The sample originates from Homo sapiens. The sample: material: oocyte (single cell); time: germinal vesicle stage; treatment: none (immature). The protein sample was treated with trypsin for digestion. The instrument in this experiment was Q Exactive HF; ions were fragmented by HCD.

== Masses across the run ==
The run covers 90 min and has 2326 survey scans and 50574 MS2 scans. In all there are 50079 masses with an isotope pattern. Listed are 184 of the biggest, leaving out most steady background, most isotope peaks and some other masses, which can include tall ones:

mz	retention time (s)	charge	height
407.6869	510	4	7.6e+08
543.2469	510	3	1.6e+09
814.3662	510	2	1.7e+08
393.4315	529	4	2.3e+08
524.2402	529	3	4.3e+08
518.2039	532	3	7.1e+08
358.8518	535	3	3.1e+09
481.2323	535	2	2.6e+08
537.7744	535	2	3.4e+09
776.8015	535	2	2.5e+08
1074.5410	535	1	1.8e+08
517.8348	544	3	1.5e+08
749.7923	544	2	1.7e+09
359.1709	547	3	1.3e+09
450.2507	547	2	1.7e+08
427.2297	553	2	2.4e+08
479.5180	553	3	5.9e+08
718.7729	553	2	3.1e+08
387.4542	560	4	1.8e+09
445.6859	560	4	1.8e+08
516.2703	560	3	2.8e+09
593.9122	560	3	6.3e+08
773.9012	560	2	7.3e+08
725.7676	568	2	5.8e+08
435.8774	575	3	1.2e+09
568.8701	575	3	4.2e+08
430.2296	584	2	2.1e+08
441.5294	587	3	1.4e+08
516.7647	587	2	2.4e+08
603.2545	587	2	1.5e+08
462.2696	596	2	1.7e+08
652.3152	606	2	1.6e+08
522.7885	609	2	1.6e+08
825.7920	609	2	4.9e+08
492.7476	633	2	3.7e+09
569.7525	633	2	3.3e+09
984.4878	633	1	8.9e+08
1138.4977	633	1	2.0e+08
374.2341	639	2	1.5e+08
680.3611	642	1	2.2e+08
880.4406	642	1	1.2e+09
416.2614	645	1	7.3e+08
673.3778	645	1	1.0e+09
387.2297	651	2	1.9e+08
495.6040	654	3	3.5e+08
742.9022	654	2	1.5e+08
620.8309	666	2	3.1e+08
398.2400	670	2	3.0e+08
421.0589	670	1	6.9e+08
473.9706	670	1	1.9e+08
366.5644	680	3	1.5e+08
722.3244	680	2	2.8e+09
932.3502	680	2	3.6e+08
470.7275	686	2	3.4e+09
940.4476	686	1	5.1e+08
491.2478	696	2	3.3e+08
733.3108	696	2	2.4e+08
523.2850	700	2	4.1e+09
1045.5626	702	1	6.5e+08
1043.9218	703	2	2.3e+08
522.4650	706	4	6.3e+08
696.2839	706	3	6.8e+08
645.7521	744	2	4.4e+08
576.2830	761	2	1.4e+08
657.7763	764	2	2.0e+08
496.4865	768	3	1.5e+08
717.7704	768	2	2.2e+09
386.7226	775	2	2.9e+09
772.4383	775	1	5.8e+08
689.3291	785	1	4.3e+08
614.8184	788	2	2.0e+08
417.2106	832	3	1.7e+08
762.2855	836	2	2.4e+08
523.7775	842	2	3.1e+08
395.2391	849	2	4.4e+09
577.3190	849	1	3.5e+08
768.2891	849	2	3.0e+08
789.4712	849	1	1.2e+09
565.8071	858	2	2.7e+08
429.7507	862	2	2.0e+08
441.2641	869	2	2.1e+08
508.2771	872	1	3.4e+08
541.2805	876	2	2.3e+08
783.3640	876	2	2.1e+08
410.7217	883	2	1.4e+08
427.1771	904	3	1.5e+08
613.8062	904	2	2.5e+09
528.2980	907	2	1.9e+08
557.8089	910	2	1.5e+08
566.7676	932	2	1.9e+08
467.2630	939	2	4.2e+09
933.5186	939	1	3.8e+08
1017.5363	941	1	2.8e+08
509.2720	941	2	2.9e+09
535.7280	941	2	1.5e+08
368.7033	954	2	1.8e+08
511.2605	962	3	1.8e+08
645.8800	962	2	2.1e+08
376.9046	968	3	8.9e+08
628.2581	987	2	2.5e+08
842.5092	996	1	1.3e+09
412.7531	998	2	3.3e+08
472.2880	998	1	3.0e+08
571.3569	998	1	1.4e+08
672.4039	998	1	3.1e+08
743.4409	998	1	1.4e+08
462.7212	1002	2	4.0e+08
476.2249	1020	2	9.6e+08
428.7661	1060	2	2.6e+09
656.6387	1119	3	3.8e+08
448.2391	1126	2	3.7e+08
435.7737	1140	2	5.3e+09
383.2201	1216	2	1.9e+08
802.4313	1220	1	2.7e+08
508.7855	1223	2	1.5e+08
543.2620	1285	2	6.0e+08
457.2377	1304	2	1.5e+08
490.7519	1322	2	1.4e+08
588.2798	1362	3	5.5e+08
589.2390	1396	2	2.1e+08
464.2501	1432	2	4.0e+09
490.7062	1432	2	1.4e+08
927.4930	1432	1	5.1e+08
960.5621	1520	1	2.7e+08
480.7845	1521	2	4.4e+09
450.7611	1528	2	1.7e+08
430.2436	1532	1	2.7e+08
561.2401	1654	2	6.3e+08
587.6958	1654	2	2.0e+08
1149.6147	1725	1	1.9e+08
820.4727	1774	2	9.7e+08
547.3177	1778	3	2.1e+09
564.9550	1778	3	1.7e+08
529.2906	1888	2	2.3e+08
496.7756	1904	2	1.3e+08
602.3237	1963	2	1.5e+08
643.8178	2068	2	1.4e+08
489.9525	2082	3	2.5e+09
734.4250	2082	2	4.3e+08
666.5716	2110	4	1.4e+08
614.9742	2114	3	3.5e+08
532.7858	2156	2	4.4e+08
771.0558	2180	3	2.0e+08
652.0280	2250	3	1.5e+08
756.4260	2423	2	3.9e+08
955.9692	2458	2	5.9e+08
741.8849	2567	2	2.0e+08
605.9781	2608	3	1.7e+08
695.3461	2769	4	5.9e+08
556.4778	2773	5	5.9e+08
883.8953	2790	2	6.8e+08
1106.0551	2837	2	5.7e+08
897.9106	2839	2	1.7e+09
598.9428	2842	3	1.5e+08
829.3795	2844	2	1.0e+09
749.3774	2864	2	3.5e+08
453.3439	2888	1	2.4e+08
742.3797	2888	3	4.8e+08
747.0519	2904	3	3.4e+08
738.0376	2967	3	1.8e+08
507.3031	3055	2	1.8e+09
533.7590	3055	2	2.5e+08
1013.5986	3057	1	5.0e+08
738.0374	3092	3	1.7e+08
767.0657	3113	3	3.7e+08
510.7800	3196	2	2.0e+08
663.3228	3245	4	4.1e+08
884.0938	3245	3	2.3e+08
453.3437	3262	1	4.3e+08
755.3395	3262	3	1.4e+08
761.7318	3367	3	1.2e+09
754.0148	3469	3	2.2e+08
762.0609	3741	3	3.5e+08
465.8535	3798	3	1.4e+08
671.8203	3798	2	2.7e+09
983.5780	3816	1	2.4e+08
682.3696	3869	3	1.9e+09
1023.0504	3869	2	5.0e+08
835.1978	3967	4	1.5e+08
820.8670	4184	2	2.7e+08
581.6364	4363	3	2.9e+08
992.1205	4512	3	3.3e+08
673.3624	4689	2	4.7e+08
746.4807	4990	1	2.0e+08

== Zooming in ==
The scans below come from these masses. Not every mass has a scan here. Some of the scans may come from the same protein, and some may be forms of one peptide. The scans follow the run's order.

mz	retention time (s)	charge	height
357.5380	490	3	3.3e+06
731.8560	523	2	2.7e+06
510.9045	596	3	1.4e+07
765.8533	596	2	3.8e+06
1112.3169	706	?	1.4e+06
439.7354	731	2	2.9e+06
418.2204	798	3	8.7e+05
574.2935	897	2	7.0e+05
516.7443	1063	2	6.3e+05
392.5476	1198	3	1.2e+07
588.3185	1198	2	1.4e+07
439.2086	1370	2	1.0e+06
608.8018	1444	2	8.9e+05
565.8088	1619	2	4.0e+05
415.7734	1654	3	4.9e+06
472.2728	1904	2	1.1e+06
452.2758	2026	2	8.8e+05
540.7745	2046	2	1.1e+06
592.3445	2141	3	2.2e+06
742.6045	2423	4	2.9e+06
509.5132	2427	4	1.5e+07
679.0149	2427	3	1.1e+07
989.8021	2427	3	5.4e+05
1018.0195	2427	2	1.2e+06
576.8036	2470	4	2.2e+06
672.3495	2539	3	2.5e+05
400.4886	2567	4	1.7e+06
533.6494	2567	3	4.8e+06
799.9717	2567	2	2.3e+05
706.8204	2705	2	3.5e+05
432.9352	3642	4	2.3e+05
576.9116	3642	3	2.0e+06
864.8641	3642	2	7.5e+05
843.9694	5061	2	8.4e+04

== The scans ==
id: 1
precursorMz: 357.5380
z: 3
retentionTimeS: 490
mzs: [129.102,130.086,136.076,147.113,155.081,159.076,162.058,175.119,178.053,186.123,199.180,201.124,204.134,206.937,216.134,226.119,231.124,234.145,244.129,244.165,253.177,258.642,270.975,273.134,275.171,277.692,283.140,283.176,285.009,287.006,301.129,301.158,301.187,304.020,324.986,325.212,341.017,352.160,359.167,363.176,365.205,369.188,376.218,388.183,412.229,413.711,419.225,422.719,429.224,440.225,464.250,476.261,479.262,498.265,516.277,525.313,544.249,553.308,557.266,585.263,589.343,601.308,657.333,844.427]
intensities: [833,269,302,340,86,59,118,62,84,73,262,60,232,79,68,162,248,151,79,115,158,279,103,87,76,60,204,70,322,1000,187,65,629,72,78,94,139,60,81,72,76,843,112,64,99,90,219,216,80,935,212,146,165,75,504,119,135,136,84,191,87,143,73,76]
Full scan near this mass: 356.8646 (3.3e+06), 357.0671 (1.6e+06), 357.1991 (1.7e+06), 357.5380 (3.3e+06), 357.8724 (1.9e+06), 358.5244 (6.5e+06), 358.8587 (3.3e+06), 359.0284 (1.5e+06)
Fragment assignments:
* 147.11 = y1 +K
* 204.13 = y2 +G
* 301.19 = y3 +P
* 464.25 = y4 +Y
* 601.31 = y5 +H
* 301.16 = y5++
* 365.21 = y6++ +K
* 844.43 = y7 +D
* 422.72 = y7++
* 479.26 = y8++ +L
* 129.10 = y1-H2O
* 130.09 = y1-NH3
* 186.12 = y2-H2O
* 283.18 = y3-H2O
* 413.71 = y7-H2O++
* 589.34 = b5-H2O
* 199.18 = a2
* 429.22 = internal KHY
* 544.25 = internal DKHY
* 136.08 = imm Y
Leading candidate: LLDKHYPGK
Confidence in the match: 99%
Not ruled out: none
Looks chimeric with: SDRPELTGAK (3+), giving y3 275.17, b3 359.17, y4 376.22, b5 585.26

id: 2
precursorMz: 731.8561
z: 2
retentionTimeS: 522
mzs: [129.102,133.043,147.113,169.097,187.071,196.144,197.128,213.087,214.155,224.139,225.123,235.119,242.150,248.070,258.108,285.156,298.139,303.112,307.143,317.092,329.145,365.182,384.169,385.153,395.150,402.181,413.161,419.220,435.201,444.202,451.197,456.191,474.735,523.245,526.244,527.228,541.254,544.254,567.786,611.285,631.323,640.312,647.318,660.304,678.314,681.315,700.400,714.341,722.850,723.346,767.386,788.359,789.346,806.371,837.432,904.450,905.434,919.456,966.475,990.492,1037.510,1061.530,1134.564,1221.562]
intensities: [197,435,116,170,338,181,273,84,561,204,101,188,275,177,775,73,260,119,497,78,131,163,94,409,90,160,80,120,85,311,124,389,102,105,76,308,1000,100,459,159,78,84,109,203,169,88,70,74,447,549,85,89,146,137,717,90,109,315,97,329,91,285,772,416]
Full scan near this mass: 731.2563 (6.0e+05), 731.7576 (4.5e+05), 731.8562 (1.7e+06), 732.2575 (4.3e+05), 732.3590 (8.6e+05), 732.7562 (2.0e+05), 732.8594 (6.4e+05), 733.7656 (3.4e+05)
Fragment assignments:
* 147.11 = y1 +K
* 307.14 = y2 +C[Carbamidomethyl]
* 444.20 = y3 +H
* 541.25 = y4 +P
* 678.31 = y5 +H
* 806.37 = y6 +Q
* 919.46 = y7 +L
* 990.49 = y8 +A
* 1061.53 = y9 +A
* 1221.56 = y10 +C[Carbamidomethyl]
* 611.29 = y10++
* 242.15 = b2 +QL
* 402.18 = b3 +C[Carbamidomethyl]
* 544.25 = b5 +AA
* 129.10 = y1-H2O
* 523.25 = y4-H2O
* 789.35 = y6-NH3
* 224.14 = b2-H2O
* 225.12 = b2-NH3
* 384.17 = b3-H2O
* 385.15 = b3-NH3
* 456.19 = b4-NH3
* 526.24 = b5-H2O
* 527.23 = b5-NH3
* 640.31 = b6-NH3
* 767.39 = b7-H2O
* 904.45 = b8-H2O
* 905.43 = b8-NH3
* 214.16 = a2
* 722.85 = prec-H2O++
* 723.35 = prec-NH3++
* 235.12 = internal HP
* 303.11 = internal C[Carbamidomethyl]AA
* 395.15 = internal PHC[Carbamidomethyl]
* 133.04 = imm C(cam)
Leading candidate: QLC[Carbamidomethyl]AALQHPHC[Carbamidomethyl]K
Confidence in the match: 99%
Not ruled out: none

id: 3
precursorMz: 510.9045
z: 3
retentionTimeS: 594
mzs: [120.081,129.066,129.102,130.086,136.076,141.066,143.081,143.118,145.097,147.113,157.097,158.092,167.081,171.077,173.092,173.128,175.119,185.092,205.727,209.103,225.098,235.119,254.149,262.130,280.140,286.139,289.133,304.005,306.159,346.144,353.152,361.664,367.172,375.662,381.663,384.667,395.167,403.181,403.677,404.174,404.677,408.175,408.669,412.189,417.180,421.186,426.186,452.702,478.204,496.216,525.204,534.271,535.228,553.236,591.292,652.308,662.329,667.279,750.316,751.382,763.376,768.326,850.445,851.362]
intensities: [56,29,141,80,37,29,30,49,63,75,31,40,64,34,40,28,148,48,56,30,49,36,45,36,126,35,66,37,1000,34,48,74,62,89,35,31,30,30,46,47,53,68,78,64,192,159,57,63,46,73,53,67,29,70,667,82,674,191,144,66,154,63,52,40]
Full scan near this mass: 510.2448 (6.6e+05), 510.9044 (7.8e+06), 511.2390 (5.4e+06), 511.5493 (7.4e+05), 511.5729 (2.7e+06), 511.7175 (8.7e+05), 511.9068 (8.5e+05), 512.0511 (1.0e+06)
Fragment assignments:
* 175.12 = y1 +R
* 306.16 = y2 +M
* 421.19 = y3 +D
* 534.27 = y4 +L
* 591.29 = y5 +G
* 662.33 = y6 +A
* 763.38 = y7 +T
* 143.08 = b2 +AA
* 280.14 = b3 +H
* 367.17 = b4 +S
* 496.22 = b5 +E
* 553.24 = b6 +G
* 667.28 = b7 +N
* 768.33 = b8 +T
* 384.67 = b8++
* 158.09 = y1-NH3
* 289.13 = y2-NH3
* 262.13 = b3-H2O
* 478.20 = b5-H2O
* 535.23 = b6-H2O
* 750.32 = b8-H2O
* 375.66 = b8-H2O++
* 851.36 = b9-H2O
* 426.19 = b9-H2O++
* 129.07 = internal AG
* 145.10 = internal TA-CO
* 173.09 = internal TA
* 209.10 = internal AH
* 225.10 = internal HS
* 286.14 = internal GLD
* 417.18 = internal GLDM
Leading candidate: AAHSEGNTTAGLDMR
Confidence in the match: 99%
Not ruled out: none

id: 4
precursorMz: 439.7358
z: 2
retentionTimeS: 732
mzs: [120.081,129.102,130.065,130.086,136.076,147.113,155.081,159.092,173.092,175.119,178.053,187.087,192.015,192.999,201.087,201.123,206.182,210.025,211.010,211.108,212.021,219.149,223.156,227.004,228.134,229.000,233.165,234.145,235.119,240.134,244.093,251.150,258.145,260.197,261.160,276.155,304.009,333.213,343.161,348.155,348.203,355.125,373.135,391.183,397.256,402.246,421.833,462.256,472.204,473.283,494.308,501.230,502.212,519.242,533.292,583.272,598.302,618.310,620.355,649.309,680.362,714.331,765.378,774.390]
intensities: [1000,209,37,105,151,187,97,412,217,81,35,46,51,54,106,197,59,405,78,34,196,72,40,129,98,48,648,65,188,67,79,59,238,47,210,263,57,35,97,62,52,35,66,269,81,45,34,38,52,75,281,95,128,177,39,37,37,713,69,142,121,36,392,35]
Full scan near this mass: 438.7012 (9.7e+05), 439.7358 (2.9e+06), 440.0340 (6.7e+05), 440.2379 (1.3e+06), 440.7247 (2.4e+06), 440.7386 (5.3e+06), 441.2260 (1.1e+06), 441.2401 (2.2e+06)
Fragment assignments:
* 147.11 = y1 +K
* 276.16 = y2 +E
* 391.18 = y3 +D
* 519.24 = y4 +Q
* 618.31 = y5 +V
* 765.38 = y6 +F
* 261.16 = b2 +LF
* 129.10 = y1-H2O
* 130.09 = y1-NH3
* 258.15 = y2-H2O
* 501.23 = y4-H2O
* 502.21 = y4-NH3
* 233.17 = a2
* 228.13 = internal VQ
* 244.09 = internal QD
* 343.16 = internal VQD
* 355.13 = internal QDE-H2O
* 373.14 = internal QDE
* 472.20 = internal VQDE
* 120.08 = imm F
Leading candidate: LFVQDEK
Confidence in the match: 99%
Not ruled out: none

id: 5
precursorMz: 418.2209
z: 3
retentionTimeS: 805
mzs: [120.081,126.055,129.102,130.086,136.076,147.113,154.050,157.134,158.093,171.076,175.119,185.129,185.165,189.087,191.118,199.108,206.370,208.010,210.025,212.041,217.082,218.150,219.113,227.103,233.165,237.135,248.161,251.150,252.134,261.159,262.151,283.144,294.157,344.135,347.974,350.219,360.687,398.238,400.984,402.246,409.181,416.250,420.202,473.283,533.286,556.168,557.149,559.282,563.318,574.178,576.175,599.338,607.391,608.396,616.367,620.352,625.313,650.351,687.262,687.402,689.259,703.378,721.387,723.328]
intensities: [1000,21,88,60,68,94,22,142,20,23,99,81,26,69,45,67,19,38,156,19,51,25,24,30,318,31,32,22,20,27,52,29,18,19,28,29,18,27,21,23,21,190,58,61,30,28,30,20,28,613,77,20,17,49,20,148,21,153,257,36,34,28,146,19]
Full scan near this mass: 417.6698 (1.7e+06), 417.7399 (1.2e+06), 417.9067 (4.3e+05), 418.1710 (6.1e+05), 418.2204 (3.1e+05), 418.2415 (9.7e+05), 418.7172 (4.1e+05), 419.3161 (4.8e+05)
Fragment assignments:
* 175.12 = y1 +R
* 420.20 = y3 +MN
* 533.29 = y4 +L
* 294.16 = b3 +VGH
* 360.69 = b7++
* 158.09 = y1-NH3
* 129.10 = a2
Leading candidate: VGHLSEPLMNR
Confidence in the match: 25%
Not ruled out: something unlisted, 75%

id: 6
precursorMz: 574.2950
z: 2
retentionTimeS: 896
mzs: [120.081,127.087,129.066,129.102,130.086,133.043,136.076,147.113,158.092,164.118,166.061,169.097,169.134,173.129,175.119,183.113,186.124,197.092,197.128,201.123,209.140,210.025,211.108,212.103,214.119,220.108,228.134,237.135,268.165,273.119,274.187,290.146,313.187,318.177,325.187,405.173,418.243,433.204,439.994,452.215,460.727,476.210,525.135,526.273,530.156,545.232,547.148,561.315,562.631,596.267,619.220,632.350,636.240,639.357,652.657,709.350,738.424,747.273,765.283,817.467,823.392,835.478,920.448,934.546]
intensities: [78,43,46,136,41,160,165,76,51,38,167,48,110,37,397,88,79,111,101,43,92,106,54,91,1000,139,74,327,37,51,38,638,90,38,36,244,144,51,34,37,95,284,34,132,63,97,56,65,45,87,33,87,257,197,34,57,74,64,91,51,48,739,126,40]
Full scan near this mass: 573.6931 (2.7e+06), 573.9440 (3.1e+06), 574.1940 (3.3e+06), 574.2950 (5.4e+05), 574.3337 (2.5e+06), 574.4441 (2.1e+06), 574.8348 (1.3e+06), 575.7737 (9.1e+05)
Fragment assignments:
* 147.11 = y1 +K
* 318.18 = y3 +NG
* 433.20 = y4 +D
* 596.27 = y5 +Y
* 709.35 = y6 +L
* 823.39 = y7 +N
* 920.45 = y8 +P
* 460.73 = y8++
* 228.13 = b2 +LN
* 325.19 = b3 +P
* 129.10 = y1-H2O
* 130.09 = y1-NH3
* 186.12 = y2-H2O
* 452.22 = y8-NH3++
* 211.11 = b2-NH3
* 136.08 = imm Y
Leading candidate: LNPNLYDNGK
Confidence in the match: 90%
Not ruled out: none

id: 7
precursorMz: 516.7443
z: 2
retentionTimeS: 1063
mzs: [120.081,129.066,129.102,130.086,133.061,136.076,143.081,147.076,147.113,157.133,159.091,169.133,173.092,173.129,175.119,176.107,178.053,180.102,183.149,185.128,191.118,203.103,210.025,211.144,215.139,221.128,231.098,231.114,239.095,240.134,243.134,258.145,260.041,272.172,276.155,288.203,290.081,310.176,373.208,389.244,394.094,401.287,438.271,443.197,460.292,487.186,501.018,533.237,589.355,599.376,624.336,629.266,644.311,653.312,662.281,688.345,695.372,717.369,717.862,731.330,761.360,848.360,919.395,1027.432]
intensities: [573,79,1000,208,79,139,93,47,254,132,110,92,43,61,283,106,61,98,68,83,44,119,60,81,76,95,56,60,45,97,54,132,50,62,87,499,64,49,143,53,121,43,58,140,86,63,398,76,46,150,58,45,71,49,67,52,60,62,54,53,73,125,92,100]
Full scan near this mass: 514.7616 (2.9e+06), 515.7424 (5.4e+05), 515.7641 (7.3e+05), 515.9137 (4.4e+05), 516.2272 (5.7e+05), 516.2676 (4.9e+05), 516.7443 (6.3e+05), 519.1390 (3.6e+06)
Fragment assignments:
* 147.11 = y1 +K
* 276.16 = y2 +E
* 373.21 = y3 +P
* 533.24 = y4 +C[Carbamidomethyl]
* 662.28 = y5 +E
* 848.36 = y6 +W
* 919.40 = y7 +A
* 185.13 = b2 +IA
* 129.10 = y1-H2O
* 130.09 = y1-NH3
* 258.15 = y2-H2O
* 157.13 = a2
* 159.09 = imm W
Leading candidate: IAWEC[Carbamidomethyl]PEK
Confidence in the match: 99%
Not ruled out: none

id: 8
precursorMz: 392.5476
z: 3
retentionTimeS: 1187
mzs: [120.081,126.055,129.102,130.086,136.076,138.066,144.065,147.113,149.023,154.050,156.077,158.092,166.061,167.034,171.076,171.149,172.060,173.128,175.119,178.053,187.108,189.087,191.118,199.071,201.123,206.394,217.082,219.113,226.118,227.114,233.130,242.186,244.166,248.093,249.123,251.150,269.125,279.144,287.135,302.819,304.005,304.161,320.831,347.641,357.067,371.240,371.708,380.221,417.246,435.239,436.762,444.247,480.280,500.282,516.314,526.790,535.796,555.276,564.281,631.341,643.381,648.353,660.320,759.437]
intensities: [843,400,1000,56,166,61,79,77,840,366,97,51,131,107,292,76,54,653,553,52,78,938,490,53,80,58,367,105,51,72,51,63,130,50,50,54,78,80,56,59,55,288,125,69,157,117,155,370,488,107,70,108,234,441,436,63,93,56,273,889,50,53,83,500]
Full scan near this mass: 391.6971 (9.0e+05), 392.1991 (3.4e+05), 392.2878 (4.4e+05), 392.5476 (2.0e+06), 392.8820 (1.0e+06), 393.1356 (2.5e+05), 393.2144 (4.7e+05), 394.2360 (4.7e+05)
Fragment assignments:
* 175.12 = y1 +R
* 304.16 = y2 +E
* 417.25 = y3 +L
* 516.31 = y4 +V
* 631.34 = y5 +D
* 759.44 = y6 +K
* 380.22 = y6++
* 436.76 = y7++ +L
* 480.28 = y8++ +S
* 217.08 = b2 +SE
* 660.32 = b6
* 158.09 = y1-NH3
* 287.14 = y2-NH3
* 371.71 = y6-NH3++
* 535.80 = y9-H2O++
* 199.07 = b2-H2O
* 189.09 = a2
* 444.25 = internal SLKD
Leading candidate: SESLKDVLER
Confidence in the match: 99%
Not ruled out: none

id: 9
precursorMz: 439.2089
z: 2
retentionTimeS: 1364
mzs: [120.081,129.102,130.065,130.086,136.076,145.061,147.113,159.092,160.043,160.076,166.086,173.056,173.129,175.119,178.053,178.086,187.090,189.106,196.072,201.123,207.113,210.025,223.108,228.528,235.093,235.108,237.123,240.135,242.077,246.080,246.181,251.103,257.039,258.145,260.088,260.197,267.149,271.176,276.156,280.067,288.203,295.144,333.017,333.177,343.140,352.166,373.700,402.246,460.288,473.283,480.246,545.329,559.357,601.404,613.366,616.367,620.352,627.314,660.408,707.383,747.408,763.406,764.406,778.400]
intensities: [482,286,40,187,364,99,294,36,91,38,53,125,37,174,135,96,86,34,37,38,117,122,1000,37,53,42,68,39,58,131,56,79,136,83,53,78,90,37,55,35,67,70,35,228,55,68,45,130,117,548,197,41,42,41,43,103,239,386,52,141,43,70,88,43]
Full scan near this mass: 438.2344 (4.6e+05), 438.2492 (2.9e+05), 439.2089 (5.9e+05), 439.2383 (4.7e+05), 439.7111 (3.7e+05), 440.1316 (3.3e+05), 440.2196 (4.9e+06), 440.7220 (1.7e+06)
Fragment assignments:
* 147.11 = y1 +K
* 276.16 = y2 +E
* 333.18 = y3 +G
* 480.25 = y4 +F
* 627.31 = y5 +F
* 251.10 = b2 +SY
* 129.10 = y1-H2O
* 130.09 = y1-NH3
* 258.15 = y2-H2O
* 223.11 = a2
* 267.15 = internal FF-CO
* 295.14 = internal FF
* 352.17 = internal FFG
* 120.08 = imm F
* 136.08 = imm Y
Leading candidate: SYFFGEK
Confidence in the match: 98%
Not ruled out: none

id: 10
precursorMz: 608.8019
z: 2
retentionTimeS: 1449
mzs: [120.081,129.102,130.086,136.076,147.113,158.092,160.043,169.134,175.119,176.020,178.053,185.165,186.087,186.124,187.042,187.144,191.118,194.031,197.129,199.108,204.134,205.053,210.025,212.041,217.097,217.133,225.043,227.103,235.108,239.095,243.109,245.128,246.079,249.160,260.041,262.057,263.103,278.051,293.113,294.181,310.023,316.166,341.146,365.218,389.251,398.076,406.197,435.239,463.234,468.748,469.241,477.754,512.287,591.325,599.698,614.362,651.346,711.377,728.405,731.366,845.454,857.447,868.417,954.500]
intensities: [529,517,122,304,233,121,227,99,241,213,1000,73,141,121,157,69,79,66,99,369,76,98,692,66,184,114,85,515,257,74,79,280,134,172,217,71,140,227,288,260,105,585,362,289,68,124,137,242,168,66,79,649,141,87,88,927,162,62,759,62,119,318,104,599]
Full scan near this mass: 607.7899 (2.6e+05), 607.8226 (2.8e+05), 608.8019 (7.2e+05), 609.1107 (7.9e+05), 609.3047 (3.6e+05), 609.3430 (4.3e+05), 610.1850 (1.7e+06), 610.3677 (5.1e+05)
Fragment assignments:
* 175.12 = y1 +R
* 389.25 = y3 +TL
* 614.36 = y5 +PQ
* 728.41 = y6 +N
* 857.45 = y7 +E
* 954.50 = y8 +P
* 477.75 = y8++
* 263.10 = b2 +FD
* 158.09 = y1-NH3
* 711.38 = y6-NH3
* 468.75 = y8-H2O++
* 469.24 = y8-NH3++
* 235.11 = a2
* 341.15 = internal PEN
* 120.08 = imm F
Leading candidate: FDPENPQTLR
Confidence in the match: 99%
Not ruled out: none

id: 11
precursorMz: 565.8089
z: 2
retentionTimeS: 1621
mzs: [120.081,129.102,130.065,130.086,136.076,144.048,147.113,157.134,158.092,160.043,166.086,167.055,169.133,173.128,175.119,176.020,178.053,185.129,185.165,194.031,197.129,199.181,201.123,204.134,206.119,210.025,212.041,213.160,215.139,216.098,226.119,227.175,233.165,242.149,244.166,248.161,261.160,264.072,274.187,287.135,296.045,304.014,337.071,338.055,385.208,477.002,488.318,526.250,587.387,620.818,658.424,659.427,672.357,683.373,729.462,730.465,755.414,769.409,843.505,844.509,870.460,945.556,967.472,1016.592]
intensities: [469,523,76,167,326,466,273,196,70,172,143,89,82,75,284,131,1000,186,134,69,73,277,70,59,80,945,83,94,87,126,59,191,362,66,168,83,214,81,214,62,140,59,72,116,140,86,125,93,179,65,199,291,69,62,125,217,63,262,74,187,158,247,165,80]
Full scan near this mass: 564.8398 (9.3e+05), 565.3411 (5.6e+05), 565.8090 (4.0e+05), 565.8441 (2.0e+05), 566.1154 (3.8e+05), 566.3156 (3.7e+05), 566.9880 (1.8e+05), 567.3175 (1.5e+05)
Fragment assignments:
* 147.11 = y1 +K
* 244.17 = y2 +P
* 672.36 = y6
* 769.41 = y7 +P
* 385.21 = y7++
* 870.46 = y8 +T
* 261.16 = b2 +FL
* 129.10 = y1-H2O
* 130.09 = y1-NH3
* 233.17 = a2
* 120.08 = imm F
Leading candidate: FLTPVEEAPK
Confidence in the match: 99%
Not ruled out: none

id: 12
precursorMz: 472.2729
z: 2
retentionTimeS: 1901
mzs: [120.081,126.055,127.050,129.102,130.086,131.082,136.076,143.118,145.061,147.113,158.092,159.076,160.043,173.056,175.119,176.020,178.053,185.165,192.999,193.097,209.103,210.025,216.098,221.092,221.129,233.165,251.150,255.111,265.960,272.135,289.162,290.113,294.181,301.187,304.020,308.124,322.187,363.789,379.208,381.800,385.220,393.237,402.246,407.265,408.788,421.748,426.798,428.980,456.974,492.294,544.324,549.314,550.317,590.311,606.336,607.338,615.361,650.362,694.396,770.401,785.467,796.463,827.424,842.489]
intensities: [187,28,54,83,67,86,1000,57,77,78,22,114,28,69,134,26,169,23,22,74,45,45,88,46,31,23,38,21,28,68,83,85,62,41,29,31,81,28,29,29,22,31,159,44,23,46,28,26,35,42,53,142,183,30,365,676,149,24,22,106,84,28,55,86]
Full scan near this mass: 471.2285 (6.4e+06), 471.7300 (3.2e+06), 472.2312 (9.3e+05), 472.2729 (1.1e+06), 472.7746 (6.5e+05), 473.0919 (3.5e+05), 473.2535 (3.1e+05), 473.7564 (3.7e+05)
Fragment assignments:
* 175.12 = y1 +R
* 322.19 = y2 +F
* 796.46 = y6
* 158.09 = y1-NH3
* 233.17 = a2
* 120.08 = imm F
Leading candidate: FLFTLFR
Confidence in the match: 65%
Not ruled out: something unlisted, 35%

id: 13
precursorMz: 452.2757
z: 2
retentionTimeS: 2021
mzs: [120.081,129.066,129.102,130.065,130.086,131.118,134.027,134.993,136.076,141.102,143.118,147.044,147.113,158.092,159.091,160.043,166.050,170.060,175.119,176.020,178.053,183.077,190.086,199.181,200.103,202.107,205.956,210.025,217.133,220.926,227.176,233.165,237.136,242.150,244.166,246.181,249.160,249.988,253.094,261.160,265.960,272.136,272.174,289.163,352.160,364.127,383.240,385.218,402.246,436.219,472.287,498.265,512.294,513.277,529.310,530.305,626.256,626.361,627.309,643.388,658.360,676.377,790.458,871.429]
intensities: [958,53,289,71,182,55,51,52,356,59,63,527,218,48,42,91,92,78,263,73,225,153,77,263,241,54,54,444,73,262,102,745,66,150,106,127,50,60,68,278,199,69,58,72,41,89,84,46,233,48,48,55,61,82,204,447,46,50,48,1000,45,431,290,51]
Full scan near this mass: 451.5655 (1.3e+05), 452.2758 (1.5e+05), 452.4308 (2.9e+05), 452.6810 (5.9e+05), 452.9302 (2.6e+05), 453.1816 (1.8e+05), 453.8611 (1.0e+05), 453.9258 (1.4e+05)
Fragment assignments:
* 175.12 = y1 +R
* 289.16 = y2 +N
* 402.25 = y3 +I
* 530.31 = y4 +Q
* 643.39 = y5 +L
* 790.46 = y6 +F
* 261.16 = b2 +LF
* 158.09 = y1-NH3
* 272.14 = y2-NH3
* 385.22 = y3-NH3
* 512.29 = y4-H2O
* 513.28 = y4-NH3
* 626.36 = y5-NH3
* 233.17 = a2
* 242.15 = internal LQ
* 120.08 = imm F
Leading candidate: LFLQINR
Confidence in the match: 99%
Not ruled out: none

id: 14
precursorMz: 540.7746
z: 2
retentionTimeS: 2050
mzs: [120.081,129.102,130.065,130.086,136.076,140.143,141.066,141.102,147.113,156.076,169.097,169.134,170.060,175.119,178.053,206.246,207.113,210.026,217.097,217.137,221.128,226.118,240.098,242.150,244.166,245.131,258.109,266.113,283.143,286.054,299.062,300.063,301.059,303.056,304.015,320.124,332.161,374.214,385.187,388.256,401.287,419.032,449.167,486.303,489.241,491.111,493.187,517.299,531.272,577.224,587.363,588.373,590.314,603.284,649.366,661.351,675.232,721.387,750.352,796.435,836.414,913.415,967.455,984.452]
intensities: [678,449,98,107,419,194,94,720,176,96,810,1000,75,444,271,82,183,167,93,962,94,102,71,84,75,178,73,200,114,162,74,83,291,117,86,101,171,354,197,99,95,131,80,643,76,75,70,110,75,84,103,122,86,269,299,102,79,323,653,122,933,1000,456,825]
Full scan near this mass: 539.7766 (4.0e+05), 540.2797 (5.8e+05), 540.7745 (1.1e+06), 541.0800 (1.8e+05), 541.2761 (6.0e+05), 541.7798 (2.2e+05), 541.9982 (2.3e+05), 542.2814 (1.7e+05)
Fragment assignments:
* 147.11 = y1 +K
* 388.26 = y3 +QL
* 517.30 = y4 +E
* 721.39 = y6 +GF
* 836.41 = y7 +D
* 967.46 = y8 +M
* 245.13 = b2 +IM
* 129.10 = y1-H2O
* 130.09 = y1-NH3
* 217.14 = a2
* 332.16 = a3
* 320.12 = internal DGF
* 449.17 = internal DGFE
* 120.08 = imm F
Leading candidate: IMDGFEQLK
Confidence in the match: 99%
Not ruled out: none

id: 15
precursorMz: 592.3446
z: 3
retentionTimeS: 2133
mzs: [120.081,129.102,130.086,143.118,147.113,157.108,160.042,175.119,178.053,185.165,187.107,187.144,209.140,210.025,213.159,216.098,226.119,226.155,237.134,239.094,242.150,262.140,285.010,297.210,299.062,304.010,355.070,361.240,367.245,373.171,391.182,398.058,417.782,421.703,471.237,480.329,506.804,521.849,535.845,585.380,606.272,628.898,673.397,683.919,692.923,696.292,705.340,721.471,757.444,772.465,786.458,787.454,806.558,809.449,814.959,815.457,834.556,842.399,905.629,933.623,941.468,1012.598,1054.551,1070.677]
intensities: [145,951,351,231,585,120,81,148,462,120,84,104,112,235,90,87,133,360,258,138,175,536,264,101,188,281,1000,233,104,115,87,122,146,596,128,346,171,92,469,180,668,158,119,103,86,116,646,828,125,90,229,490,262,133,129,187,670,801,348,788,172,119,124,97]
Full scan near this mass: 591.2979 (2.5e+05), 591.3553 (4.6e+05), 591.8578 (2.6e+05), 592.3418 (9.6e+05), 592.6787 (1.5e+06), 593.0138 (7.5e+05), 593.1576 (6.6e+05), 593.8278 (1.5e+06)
Fragment assignments:
* 147.11 = y1 +K
* 262.14 = y2 +D
* 391.18 = y3 +E
* 606.27 = y5 +SQ
* 705.34 = y6 +V
* 842.40 = y7 +H
* 421.70 = y7++
* 941.47 = y8 +V
* 471.24 = y8++
* 1054.55 = y9 +L
* 367.25 = b3 +RPL
* 480.33 = b4 +I
* 297.21 = b5++ +L
* 721.47 = b6 +Q
* 361.24 = b6++
* 834.56 = b7 +L
* 417.78 = b7++
* 933.62 = b8 +V
* 1070.68 = b9 +H
* 535.85 = b9++
* 585.38 = b10++ +V
* 628.90 = b11++ +S
* 692.92 = b12++ +Q
* 757.44 = b13++ +E
* 814.96 = b14++ +D
* 129.10 = y1-H2O
* 130.09 = y1-NH3
* 373.17 = y3-H2O
* 237.13 = b2-NH3
* 175.12 = b3-H2O++
* 683.92 = b12-H2O++
* 806.56 = a7
* 905.63 = a8
* 185.17 = internal LV-CO
* 187.11 = internal VS
* 213.16 = internal LV
* 216.10 = internal SQ
* 242.15 = internal LQ
* 815.46 = b14++ isotope
Leading candidate: RPLILQLVHVSQEDK
Confidence in the match: 99%
Not ruled out: none

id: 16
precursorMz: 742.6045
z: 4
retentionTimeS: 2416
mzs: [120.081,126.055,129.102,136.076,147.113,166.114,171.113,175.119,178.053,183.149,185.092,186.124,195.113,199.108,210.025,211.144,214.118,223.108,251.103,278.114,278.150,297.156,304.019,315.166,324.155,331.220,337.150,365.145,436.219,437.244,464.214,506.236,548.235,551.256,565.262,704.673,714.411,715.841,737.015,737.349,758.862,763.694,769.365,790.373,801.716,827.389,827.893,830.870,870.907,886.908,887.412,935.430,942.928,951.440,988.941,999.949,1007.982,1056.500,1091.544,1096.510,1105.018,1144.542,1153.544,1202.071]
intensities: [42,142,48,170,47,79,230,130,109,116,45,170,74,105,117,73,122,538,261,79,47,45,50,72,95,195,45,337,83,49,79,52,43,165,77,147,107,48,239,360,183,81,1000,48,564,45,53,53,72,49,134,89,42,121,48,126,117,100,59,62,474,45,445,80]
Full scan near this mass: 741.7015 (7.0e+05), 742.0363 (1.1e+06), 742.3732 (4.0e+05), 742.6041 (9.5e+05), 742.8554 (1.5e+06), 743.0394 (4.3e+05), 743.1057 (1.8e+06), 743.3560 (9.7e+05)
Fragment assignments:
* 175.12 = y1 +R
* 331.22 = y2 +R
* 166.11 = y2++
* 758.86 = y11++
* 827.39 = y12++ +H
* 870.91 = y13++ +S
* 935.43 = y14++ +E
* 999.95 = y15++ +E
* 1056.50 = y16++ +I
* 1105.02 = y17++ +P
* 737.02 = y17+++
* 1153.54 = y18++ +P
* 769.37 = y18+++
* 1202.07 = y19++ +P
* 801.72 = y19+++
* 251.10 = b2 +SY
* 365.15 = b3 +N
* 464.21 = b4 +V
* 565.26 = b5 +T
* 1096.51 = y17-NH3++
* 1144.54 = y18-H2O++
* 548.24 = b5-NH3
* 223.11 = a2
* 337.15 = a3
* 436.22 = a4
* 171.11 = internal TP-CO
* 183.15 = internal PI-CO
* 186.12 = internal NV-CO
* 195.11 = internal PP
* 199.11 = internal TP
* 211.14 = internal PI
* 214.12 = internal NV
* 278.11 = internal YN
* 297.16 = internal NVT-H2O
* 315.17 = internal NVT
* 136.08 = imm Y
* 737.35 = y17+++ isotope
* 827.89 = y12++ isotope
Leading candidate: SYNVTPPPIEESHPYYQEIYNDRR
Confidence in the match: 99%
Not ruled out: none

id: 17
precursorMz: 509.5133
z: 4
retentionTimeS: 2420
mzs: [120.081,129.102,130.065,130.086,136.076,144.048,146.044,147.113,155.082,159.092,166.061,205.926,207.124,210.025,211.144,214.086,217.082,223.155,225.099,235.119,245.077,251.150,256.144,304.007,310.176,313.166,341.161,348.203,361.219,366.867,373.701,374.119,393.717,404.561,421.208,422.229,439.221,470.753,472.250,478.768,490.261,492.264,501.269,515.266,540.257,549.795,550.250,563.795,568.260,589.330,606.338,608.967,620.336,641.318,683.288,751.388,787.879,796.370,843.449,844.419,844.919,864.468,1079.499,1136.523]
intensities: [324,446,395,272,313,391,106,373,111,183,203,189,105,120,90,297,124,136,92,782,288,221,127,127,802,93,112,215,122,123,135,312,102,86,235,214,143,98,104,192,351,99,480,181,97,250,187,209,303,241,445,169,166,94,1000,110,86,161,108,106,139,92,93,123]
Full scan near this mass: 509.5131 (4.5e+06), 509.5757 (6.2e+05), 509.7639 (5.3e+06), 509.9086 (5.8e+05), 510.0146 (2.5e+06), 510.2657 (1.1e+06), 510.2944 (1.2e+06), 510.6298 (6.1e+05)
Fragment assignments:
* 147.11 = y1 +K
* 310.18 = y2 +Y
* 439.22 = y3 +E
* 568.26 = y4 +E
* 683.29 = y5 +D
* 796.37 = y6 +I
* 1079.50 = y8 +PW
* 540.26 = y8++
* 1136.52 = y9 +G
* 787.88 = y13++
* 844.42 = y14++ +L
* 608.97 = y15+++ +H
* 641.32 = y16+++ +P
* 211.14 = b2 +IP
* 348.20 = b3 +H
* 478.77 = b9++
* 620.34 = b11++ +PW
* 129.10 = y1-H2O
* 130.09 = y1-NH3
* 421.21 = y3-H2O
* 550.25 = y4-H2O
* 341.16 = internal GPW
* 374.12 = internal DEE
* 136.08 = imm Y
* 159.09 = imm W
* 844.92 = y14++ isotope
Leading candidate: IPHLTISHGPWIDEEYK
Confidence in the match: 99%
Not ruled out: none

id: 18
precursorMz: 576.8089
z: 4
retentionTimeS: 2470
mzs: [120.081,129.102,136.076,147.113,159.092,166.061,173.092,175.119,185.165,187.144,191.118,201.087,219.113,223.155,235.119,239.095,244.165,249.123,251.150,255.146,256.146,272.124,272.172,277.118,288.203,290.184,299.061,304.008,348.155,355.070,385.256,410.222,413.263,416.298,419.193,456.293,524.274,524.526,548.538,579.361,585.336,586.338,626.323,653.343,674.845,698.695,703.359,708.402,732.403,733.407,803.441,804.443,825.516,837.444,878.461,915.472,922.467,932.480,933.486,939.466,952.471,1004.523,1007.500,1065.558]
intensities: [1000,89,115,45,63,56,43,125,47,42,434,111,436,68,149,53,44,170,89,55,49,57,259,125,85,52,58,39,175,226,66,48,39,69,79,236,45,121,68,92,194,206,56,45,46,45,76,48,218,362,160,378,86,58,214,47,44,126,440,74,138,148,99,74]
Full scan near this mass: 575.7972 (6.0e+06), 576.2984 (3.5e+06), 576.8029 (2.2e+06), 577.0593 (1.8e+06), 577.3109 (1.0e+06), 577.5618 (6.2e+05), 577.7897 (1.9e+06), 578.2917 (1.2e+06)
Relative to scan 17, the neutral mass is about 269.18 Da heavier. Shifted by that mass: that scan's y1 to 416.30 (y3 here), y2 to 579.36 (y4 here), y3 to 708.40 (y5 here), y4 to 837.44 (y6 here), y5 to 952.47 (y7 here).
Fragment assignments:
* 175.12 = y1 +R
* 288.20 = y2 +I
* 416.30 = y3 +K
* 579.36 = y4 +Y
* 290.18 = y4++
* 708.40 = y5 +E
* 837.44 = y6 +E
* 952.47 = y7 +D
* 1065.56 = y8 +I
* 626.32 = y9++ +W
* 674.85 = y10++ +P
* 703.36 = y11++ +G
* 922.47 = y15++
* 698.70 = y17+++ +HL
* 548.54 = y18++++ +P
* 410.22 = y6-H2O++
* 524.27 = y8-H2O++
* 136.08 = imm Y
* 159.09 = imm W
Leading candidate: IPHLTISHGPWIDEEYKIR
Confidence in the match: 90%
Not ruled out: none

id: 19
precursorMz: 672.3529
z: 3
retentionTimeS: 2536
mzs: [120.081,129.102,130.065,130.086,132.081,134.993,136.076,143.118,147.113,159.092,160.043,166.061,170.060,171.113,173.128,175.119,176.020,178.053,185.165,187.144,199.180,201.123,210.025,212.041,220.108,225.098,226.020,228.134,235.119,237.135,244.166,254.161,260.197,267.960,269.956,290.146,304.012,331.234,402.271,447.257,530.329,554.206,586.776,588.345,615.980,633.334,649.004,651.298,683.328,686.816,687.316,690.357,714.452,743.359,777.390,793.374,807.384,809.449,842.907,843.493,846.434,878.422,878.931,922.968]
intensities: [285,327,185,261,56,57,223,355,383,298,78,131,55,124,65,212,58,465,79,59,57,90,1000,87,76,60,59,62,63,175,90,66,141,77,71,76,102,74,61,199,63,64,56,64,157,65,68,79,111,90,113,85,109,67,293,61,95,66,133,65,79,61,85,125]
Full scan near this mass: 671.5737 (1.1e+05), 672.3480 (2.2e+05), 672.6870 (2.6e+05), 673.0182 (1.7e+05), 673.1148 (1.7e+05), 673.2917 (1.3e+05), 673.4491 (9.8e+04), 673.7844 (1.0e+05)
Fragment assignments:
* 147.11 = y1 +K
* 260.20 = y2 +I
* 331.23 = y3 +A
* 402.27 = y4 +A
* 530.33 = y5 +Q
* 714.45 = y7 +AI
* 843.49 = y8 +E
* 922.97 = y17++
* 171.11 = b2 +AV
* 228.13 = b3 +G
* 586.78 = b11++
* 651.30 = b12++ +E
* 686.82 = b13++ +A
* 743.36 = b14++ +I
* 807.38 = b15++ +Q
* 842.91 = b16++ +A
* 878.42 = b17++ +A
* 129.10 = y1-H2O
* 130.09 = y1-NH3
* 143.12 = a2
* 120.08 = imm F
* 687.32 = b13++ isotope
* 878.93 = b17++ isotope
Leading candidate: AVGPHQFLGDQEAIQAAIK plus a sodium ion in place of a proton (+21.982 Da), site not determined
Confidence in the match: 90%
Not ruled out: none

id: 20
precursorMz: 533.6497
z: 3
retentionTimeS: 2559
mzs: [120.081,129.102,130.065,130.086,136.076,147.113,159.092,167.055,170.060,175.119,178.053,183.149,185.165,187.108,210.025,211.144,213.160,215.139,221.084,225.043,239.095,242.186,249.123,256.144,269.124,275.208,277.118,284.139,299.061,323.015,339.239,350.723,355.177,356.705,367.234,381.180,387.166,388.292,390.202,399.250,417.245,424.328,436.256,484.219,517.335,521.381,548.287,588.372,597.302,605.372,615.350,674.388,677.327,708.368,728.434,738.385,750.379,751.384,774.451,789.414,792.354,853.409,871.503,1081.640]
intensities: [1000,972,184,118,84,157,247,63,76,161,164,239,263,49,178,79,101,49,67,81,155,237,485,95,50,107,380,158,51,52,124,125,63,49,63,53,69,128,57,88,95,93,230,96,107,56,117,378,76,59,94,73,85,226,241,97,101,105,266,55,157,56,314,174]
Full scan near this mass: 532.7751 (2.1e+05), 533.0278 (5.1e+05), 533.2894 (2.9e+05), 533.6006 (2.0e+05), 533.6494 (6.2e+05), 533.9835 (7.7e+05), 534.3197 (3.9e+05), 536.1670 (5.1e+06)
Fragment assignments:
* 147.11 = y1 +K
* 275.21 = y2 +K
* 388.29 = y3 +L
* 517.34 = y4 +E
* 588.37 = y5 +A
* 774.45 = y6 +W
* 871.50 = y7 +P
* 436.26 = y7++
* 1081.64 = y9 +PI
* 605.37 = y10++ +K
* 277.12 = b2 +FE
* 390.20 = b3 +L
* 615.35 = b5 +KP
* 728.43 = b6 +I
* 129.10 = y1-H2O
* 130.09 = y1-NH3
* 249.12 = a2
* 183.15 = internal PI-CO
* 211.14 = internal PI
* 242.19 = internal LK
* 256.14 = internal PW-CO
* 284.14 = internal PW
* 339.24 = internal LKP
* 355.18 = internal PWA
* 387.17 = internal WAE
* 484.22 = internal PWAE
* 597.30 = internal PWAEL
* 120.08 = imm F
* 159.09 = imm W
Leading candidate: FELKPIPWAELKK
Confidence in the match: 99%
Not ruled out: none
Looks chimeric with: ERPPLDVDEMLER (3+), giving y1 175.12, y3 417.25, y4 548.29, y5 677.33, b6 708.37, y6 792.35

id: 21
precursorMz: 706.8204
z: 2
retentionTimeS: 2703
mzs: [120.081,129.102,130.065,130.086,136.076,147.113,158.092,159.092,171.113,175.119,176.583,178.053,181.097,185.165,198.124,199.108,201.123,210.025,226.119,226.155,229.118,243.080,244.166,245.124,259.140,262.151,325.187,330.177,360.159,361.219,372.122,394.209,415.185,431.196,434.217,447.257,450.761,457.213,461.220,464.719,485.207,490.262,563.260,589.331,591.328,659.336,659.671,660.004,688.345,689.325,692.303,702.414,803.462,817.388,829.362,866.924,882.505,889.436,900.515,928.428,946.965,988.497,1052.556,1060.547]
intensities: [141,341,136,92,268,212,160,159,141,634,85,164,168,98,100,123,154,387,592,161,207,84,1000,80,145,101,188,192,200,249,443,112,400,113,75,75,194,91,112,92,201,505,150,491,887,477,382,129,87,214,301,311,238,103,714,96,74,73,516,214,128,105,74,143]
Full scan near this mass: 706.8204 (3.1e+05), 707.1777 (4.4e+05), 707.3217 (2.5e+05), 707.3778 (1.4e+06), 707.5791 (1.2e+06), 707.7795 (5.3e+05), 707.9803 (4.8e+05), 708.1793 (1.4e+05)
Fragment assignments:
* 175.12 = y1 +R
* 434.22 = y3 +MQ
* 563.26 = y4 +E
* 692.30 = y5 +E
* 829.36 = y6 +H
* 415.19 = y6++
* 928.43 = y7 +V
* 464.72 = y7++
* 243.08 = b2 +C[Pyro-carbamidomethyl]V
* 372.12 = b3 +E
* 485.21 = b4 +L
* 158.09 = y1-NH3
* 457.21 = a4
Leading candidate: C[Pyro-carbamidomethyl]VELVHEEMQR
Confidence in the match: 75%
Not ruled out: something unlisted, 25%

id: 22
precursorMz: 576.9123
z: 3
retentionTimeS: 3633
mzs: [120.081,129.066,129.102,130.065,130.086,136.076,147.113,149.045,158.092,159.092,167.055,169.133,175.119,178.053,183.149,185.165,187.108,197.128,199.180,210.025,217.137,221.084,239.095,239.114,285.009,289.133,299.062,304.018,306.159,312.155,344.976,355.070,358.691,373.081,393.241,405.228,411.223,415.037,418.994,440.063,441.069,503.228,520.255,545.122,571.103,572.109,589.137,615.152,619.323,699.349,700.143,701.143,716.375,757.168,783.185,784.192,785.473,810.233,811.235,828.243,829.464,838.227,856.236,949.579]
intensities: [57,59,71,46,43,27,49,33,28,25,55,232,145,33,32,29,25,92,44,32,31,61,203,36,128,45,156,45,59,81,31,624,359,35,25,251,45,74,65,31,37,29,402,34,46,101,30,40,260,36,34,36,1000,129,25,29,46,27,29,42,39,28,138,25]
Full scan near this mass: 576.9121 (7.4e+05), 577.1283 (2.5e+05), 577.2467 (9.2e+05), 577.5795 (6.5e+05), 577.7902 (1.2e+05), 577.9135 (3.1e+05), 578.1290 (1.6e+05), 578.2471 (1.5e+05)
Fragment assignments:
* 175.12 = y1 +R
* 306.16 = y2 +M
* 405.23 = y3 +V
* 520.26 = y4 +D
* 619.32 = y5 +V
* 716.38 = y6 +P
* 358.69 = y6++
* 829.46 = y7 +I
* 129.07 = b2 +GA
* 440.06 = b4 +E[Cation:Fe]E
* 571.10 = b5 +M
* 700.14 = b6 +E
* 158.09 = y1-NH3
* 289.13 = y2-NH3
* 503.23 = y4-NH3
* 699.35 = y6-NH3
* 783.19 = b7-H2O
* 169.13 = internal PV-CO
* 197.13 = internal PV
* 312.16 = internal PVD
* 411.22 = internal PVDV
Leading candidate: GAEEMETVIPVDVMR and an iron(III) ion in place of three protons (+52.911 Da), position not fixed by the fragments
Confidence in the match: 90%
Not ruled out: none

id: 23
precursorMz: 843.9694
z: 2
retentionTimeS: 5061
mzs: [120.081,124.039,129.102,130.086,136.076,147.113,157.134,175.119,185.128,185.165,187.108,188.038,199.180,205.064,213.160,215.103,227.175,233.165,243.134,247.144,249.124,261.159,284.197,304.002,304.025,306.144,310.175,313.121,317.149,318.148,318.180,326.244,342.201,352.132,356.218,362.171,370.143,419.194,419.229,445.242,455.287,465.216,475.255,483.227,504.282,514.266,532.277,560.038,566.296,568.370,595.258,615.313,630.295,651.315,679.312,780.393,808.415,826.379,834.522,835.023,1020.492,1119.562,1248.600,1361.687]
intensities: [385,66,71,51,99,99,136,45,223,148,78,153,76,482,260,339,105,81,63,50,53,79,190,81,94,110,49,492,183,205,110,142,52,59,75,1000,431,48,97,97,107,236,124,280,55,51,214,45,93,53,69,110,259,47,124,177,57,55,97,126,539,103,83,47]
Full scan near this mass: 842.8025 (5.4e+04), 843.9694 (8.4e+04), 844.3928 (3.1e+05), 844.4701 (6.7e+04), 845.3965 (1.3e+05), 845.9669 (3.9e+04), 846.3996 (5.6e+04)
Fragment assignments:
* 175.12 = y1 +R
* 808.42 = y6
* 1020.49 = y8 +PD
* 1119.56 = y9 +V
* 1248.60 = y10 +E
* 1361.69 = y11 +L
* 213.16 = b2 +LV
* 326.24 = b3 +L
* 568.37 = b5 +LE
* 185.17 = a2
* 120.08 = imm F
Leading candidate: LVLLEVPDVFQQMR
Confidence in the match: 99%
Not ruled out: none

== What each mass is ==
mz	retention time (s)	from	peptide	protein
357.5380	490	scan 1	LLDKHYPGK	NLRP9
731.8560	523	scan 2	QLC[Carbamidomethyl]AALQHPHC[Carbamidomethyl]K	NLRP9
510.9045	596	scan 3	AAHSEGNTTAGLDMR	CCT2
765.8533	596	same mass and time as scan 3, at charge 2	AAHSEGNTTAGLDMR	CCT2
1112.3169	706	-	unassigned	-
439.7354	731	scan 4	LFVQDEK	DPP3
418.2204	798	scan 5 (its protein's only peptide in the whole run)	VGHLSEPLMNR (only a guess)	TBRG4, if the peptide is right (rests on one peptide)
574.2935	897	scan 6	LNPNLYDNGK	UBE2O
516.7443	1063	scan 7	IAWEC[Carbamidomethyl]PEK	UBE2O
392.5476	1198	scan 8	SESLKDVLER	BPGM
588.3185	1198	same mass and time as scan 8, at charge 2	SESLKDVLER	BPGM
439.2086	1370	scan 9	SYFFGEK	NLRP9
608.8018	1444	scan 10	FDPENPQTLR	RBPMS2
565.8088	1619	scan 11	FLTPVEEAPK	ARHGDIA (or a close relative)
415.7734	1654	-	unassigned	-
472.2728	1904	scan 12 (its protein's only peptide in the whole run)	FLFTLFR (uncertain)	RALGAPA2, if the peptide is right (rests on one peptide)
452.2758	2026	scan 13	LFLQINR	NLRP9
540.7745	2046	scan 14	IMDGFEQLK	NLRP9
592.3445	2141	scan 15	RPLILQLVHVSQEDK	DNM1L
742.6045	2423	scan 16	SYNVTPPPIEESHPYYQEIYNDRR	BPGM
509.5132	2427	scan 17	IPHLTISHGPWIDEEYK	NLRP9
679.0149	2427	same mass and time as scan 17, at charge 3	IPHLTISHGPWIDEEYK	NLRP9
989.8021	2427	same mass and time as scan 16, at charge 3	SYNVTPPPIEESHPYYQEIYNDRR	BPGM
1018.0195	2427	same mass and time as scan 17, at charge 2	IPHLTISHGPWIDEEYK	NLRP9
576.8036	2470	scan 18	IPHLTISHGPWIDEEYKIR	NLRP9
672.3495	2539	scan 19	AVGPHQFLGDQEAIQAAIK and a sodium ion in place of a proton (+21.982 Da), position not fixed by the fragments	BPGM
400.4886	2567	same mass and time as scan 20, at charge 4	FELKPIPWAELKK	NLRP9
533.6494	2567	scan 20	FELKPIPWAELKK	NLRP9
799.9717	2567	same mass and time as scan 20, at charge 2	FELKPIPWAELKK	NLRP9
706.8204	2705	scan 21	C[Pyro-carbamidomethyl]VELVHEEMQR (uncertain)	DNM1L, if the peptide is right
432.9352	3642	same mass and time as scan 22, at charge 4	GAEEMETVIPVDVMR, carrying an iron(III) ion in place of three protons (+52.911 Da) at an undetermined site	PARK7
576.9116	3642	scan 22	GAEEMETVIPVDVMR and an iron(III) ion in place of three protons (+52.911 Da), position not fixed by the fragments	PARK7
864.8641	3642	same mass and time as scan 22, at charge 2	GAEEMETVIPVDVMR, carrying an iron(III) ion in place of three protons (+52.911 Da) at an undetermined site	PARK7
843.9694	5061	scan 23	LVLLEVPDVFQQMR	TDRD6

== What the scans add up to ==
- Scans 1, 2, 9, 13, 14, 17, 18 and 20: 8 peptides of NACHT, LRR and PYD domains-containing protein 9 (NLRP9, Q7RTR0). These scans cover residues 37-49, 58-66, 75-81, 226-234, 308-314, 875-886 and 969-987 of its 991 residues.
- Scans 6 and 7: 2 peptides of (E3-independent) E2 ubiquitin-conjugating enzyme (UBE2O, Q9C0C9). These scans cover residues 366-373 and 1029-1038 of its 1292 residues.
- Scans 8, 16 and 19: 3 peptides of Bisphosphoglycerate mutase (BPGM, P07738). These scans cover residues 118-141, 155-164 and 228-246 of its 259 residues.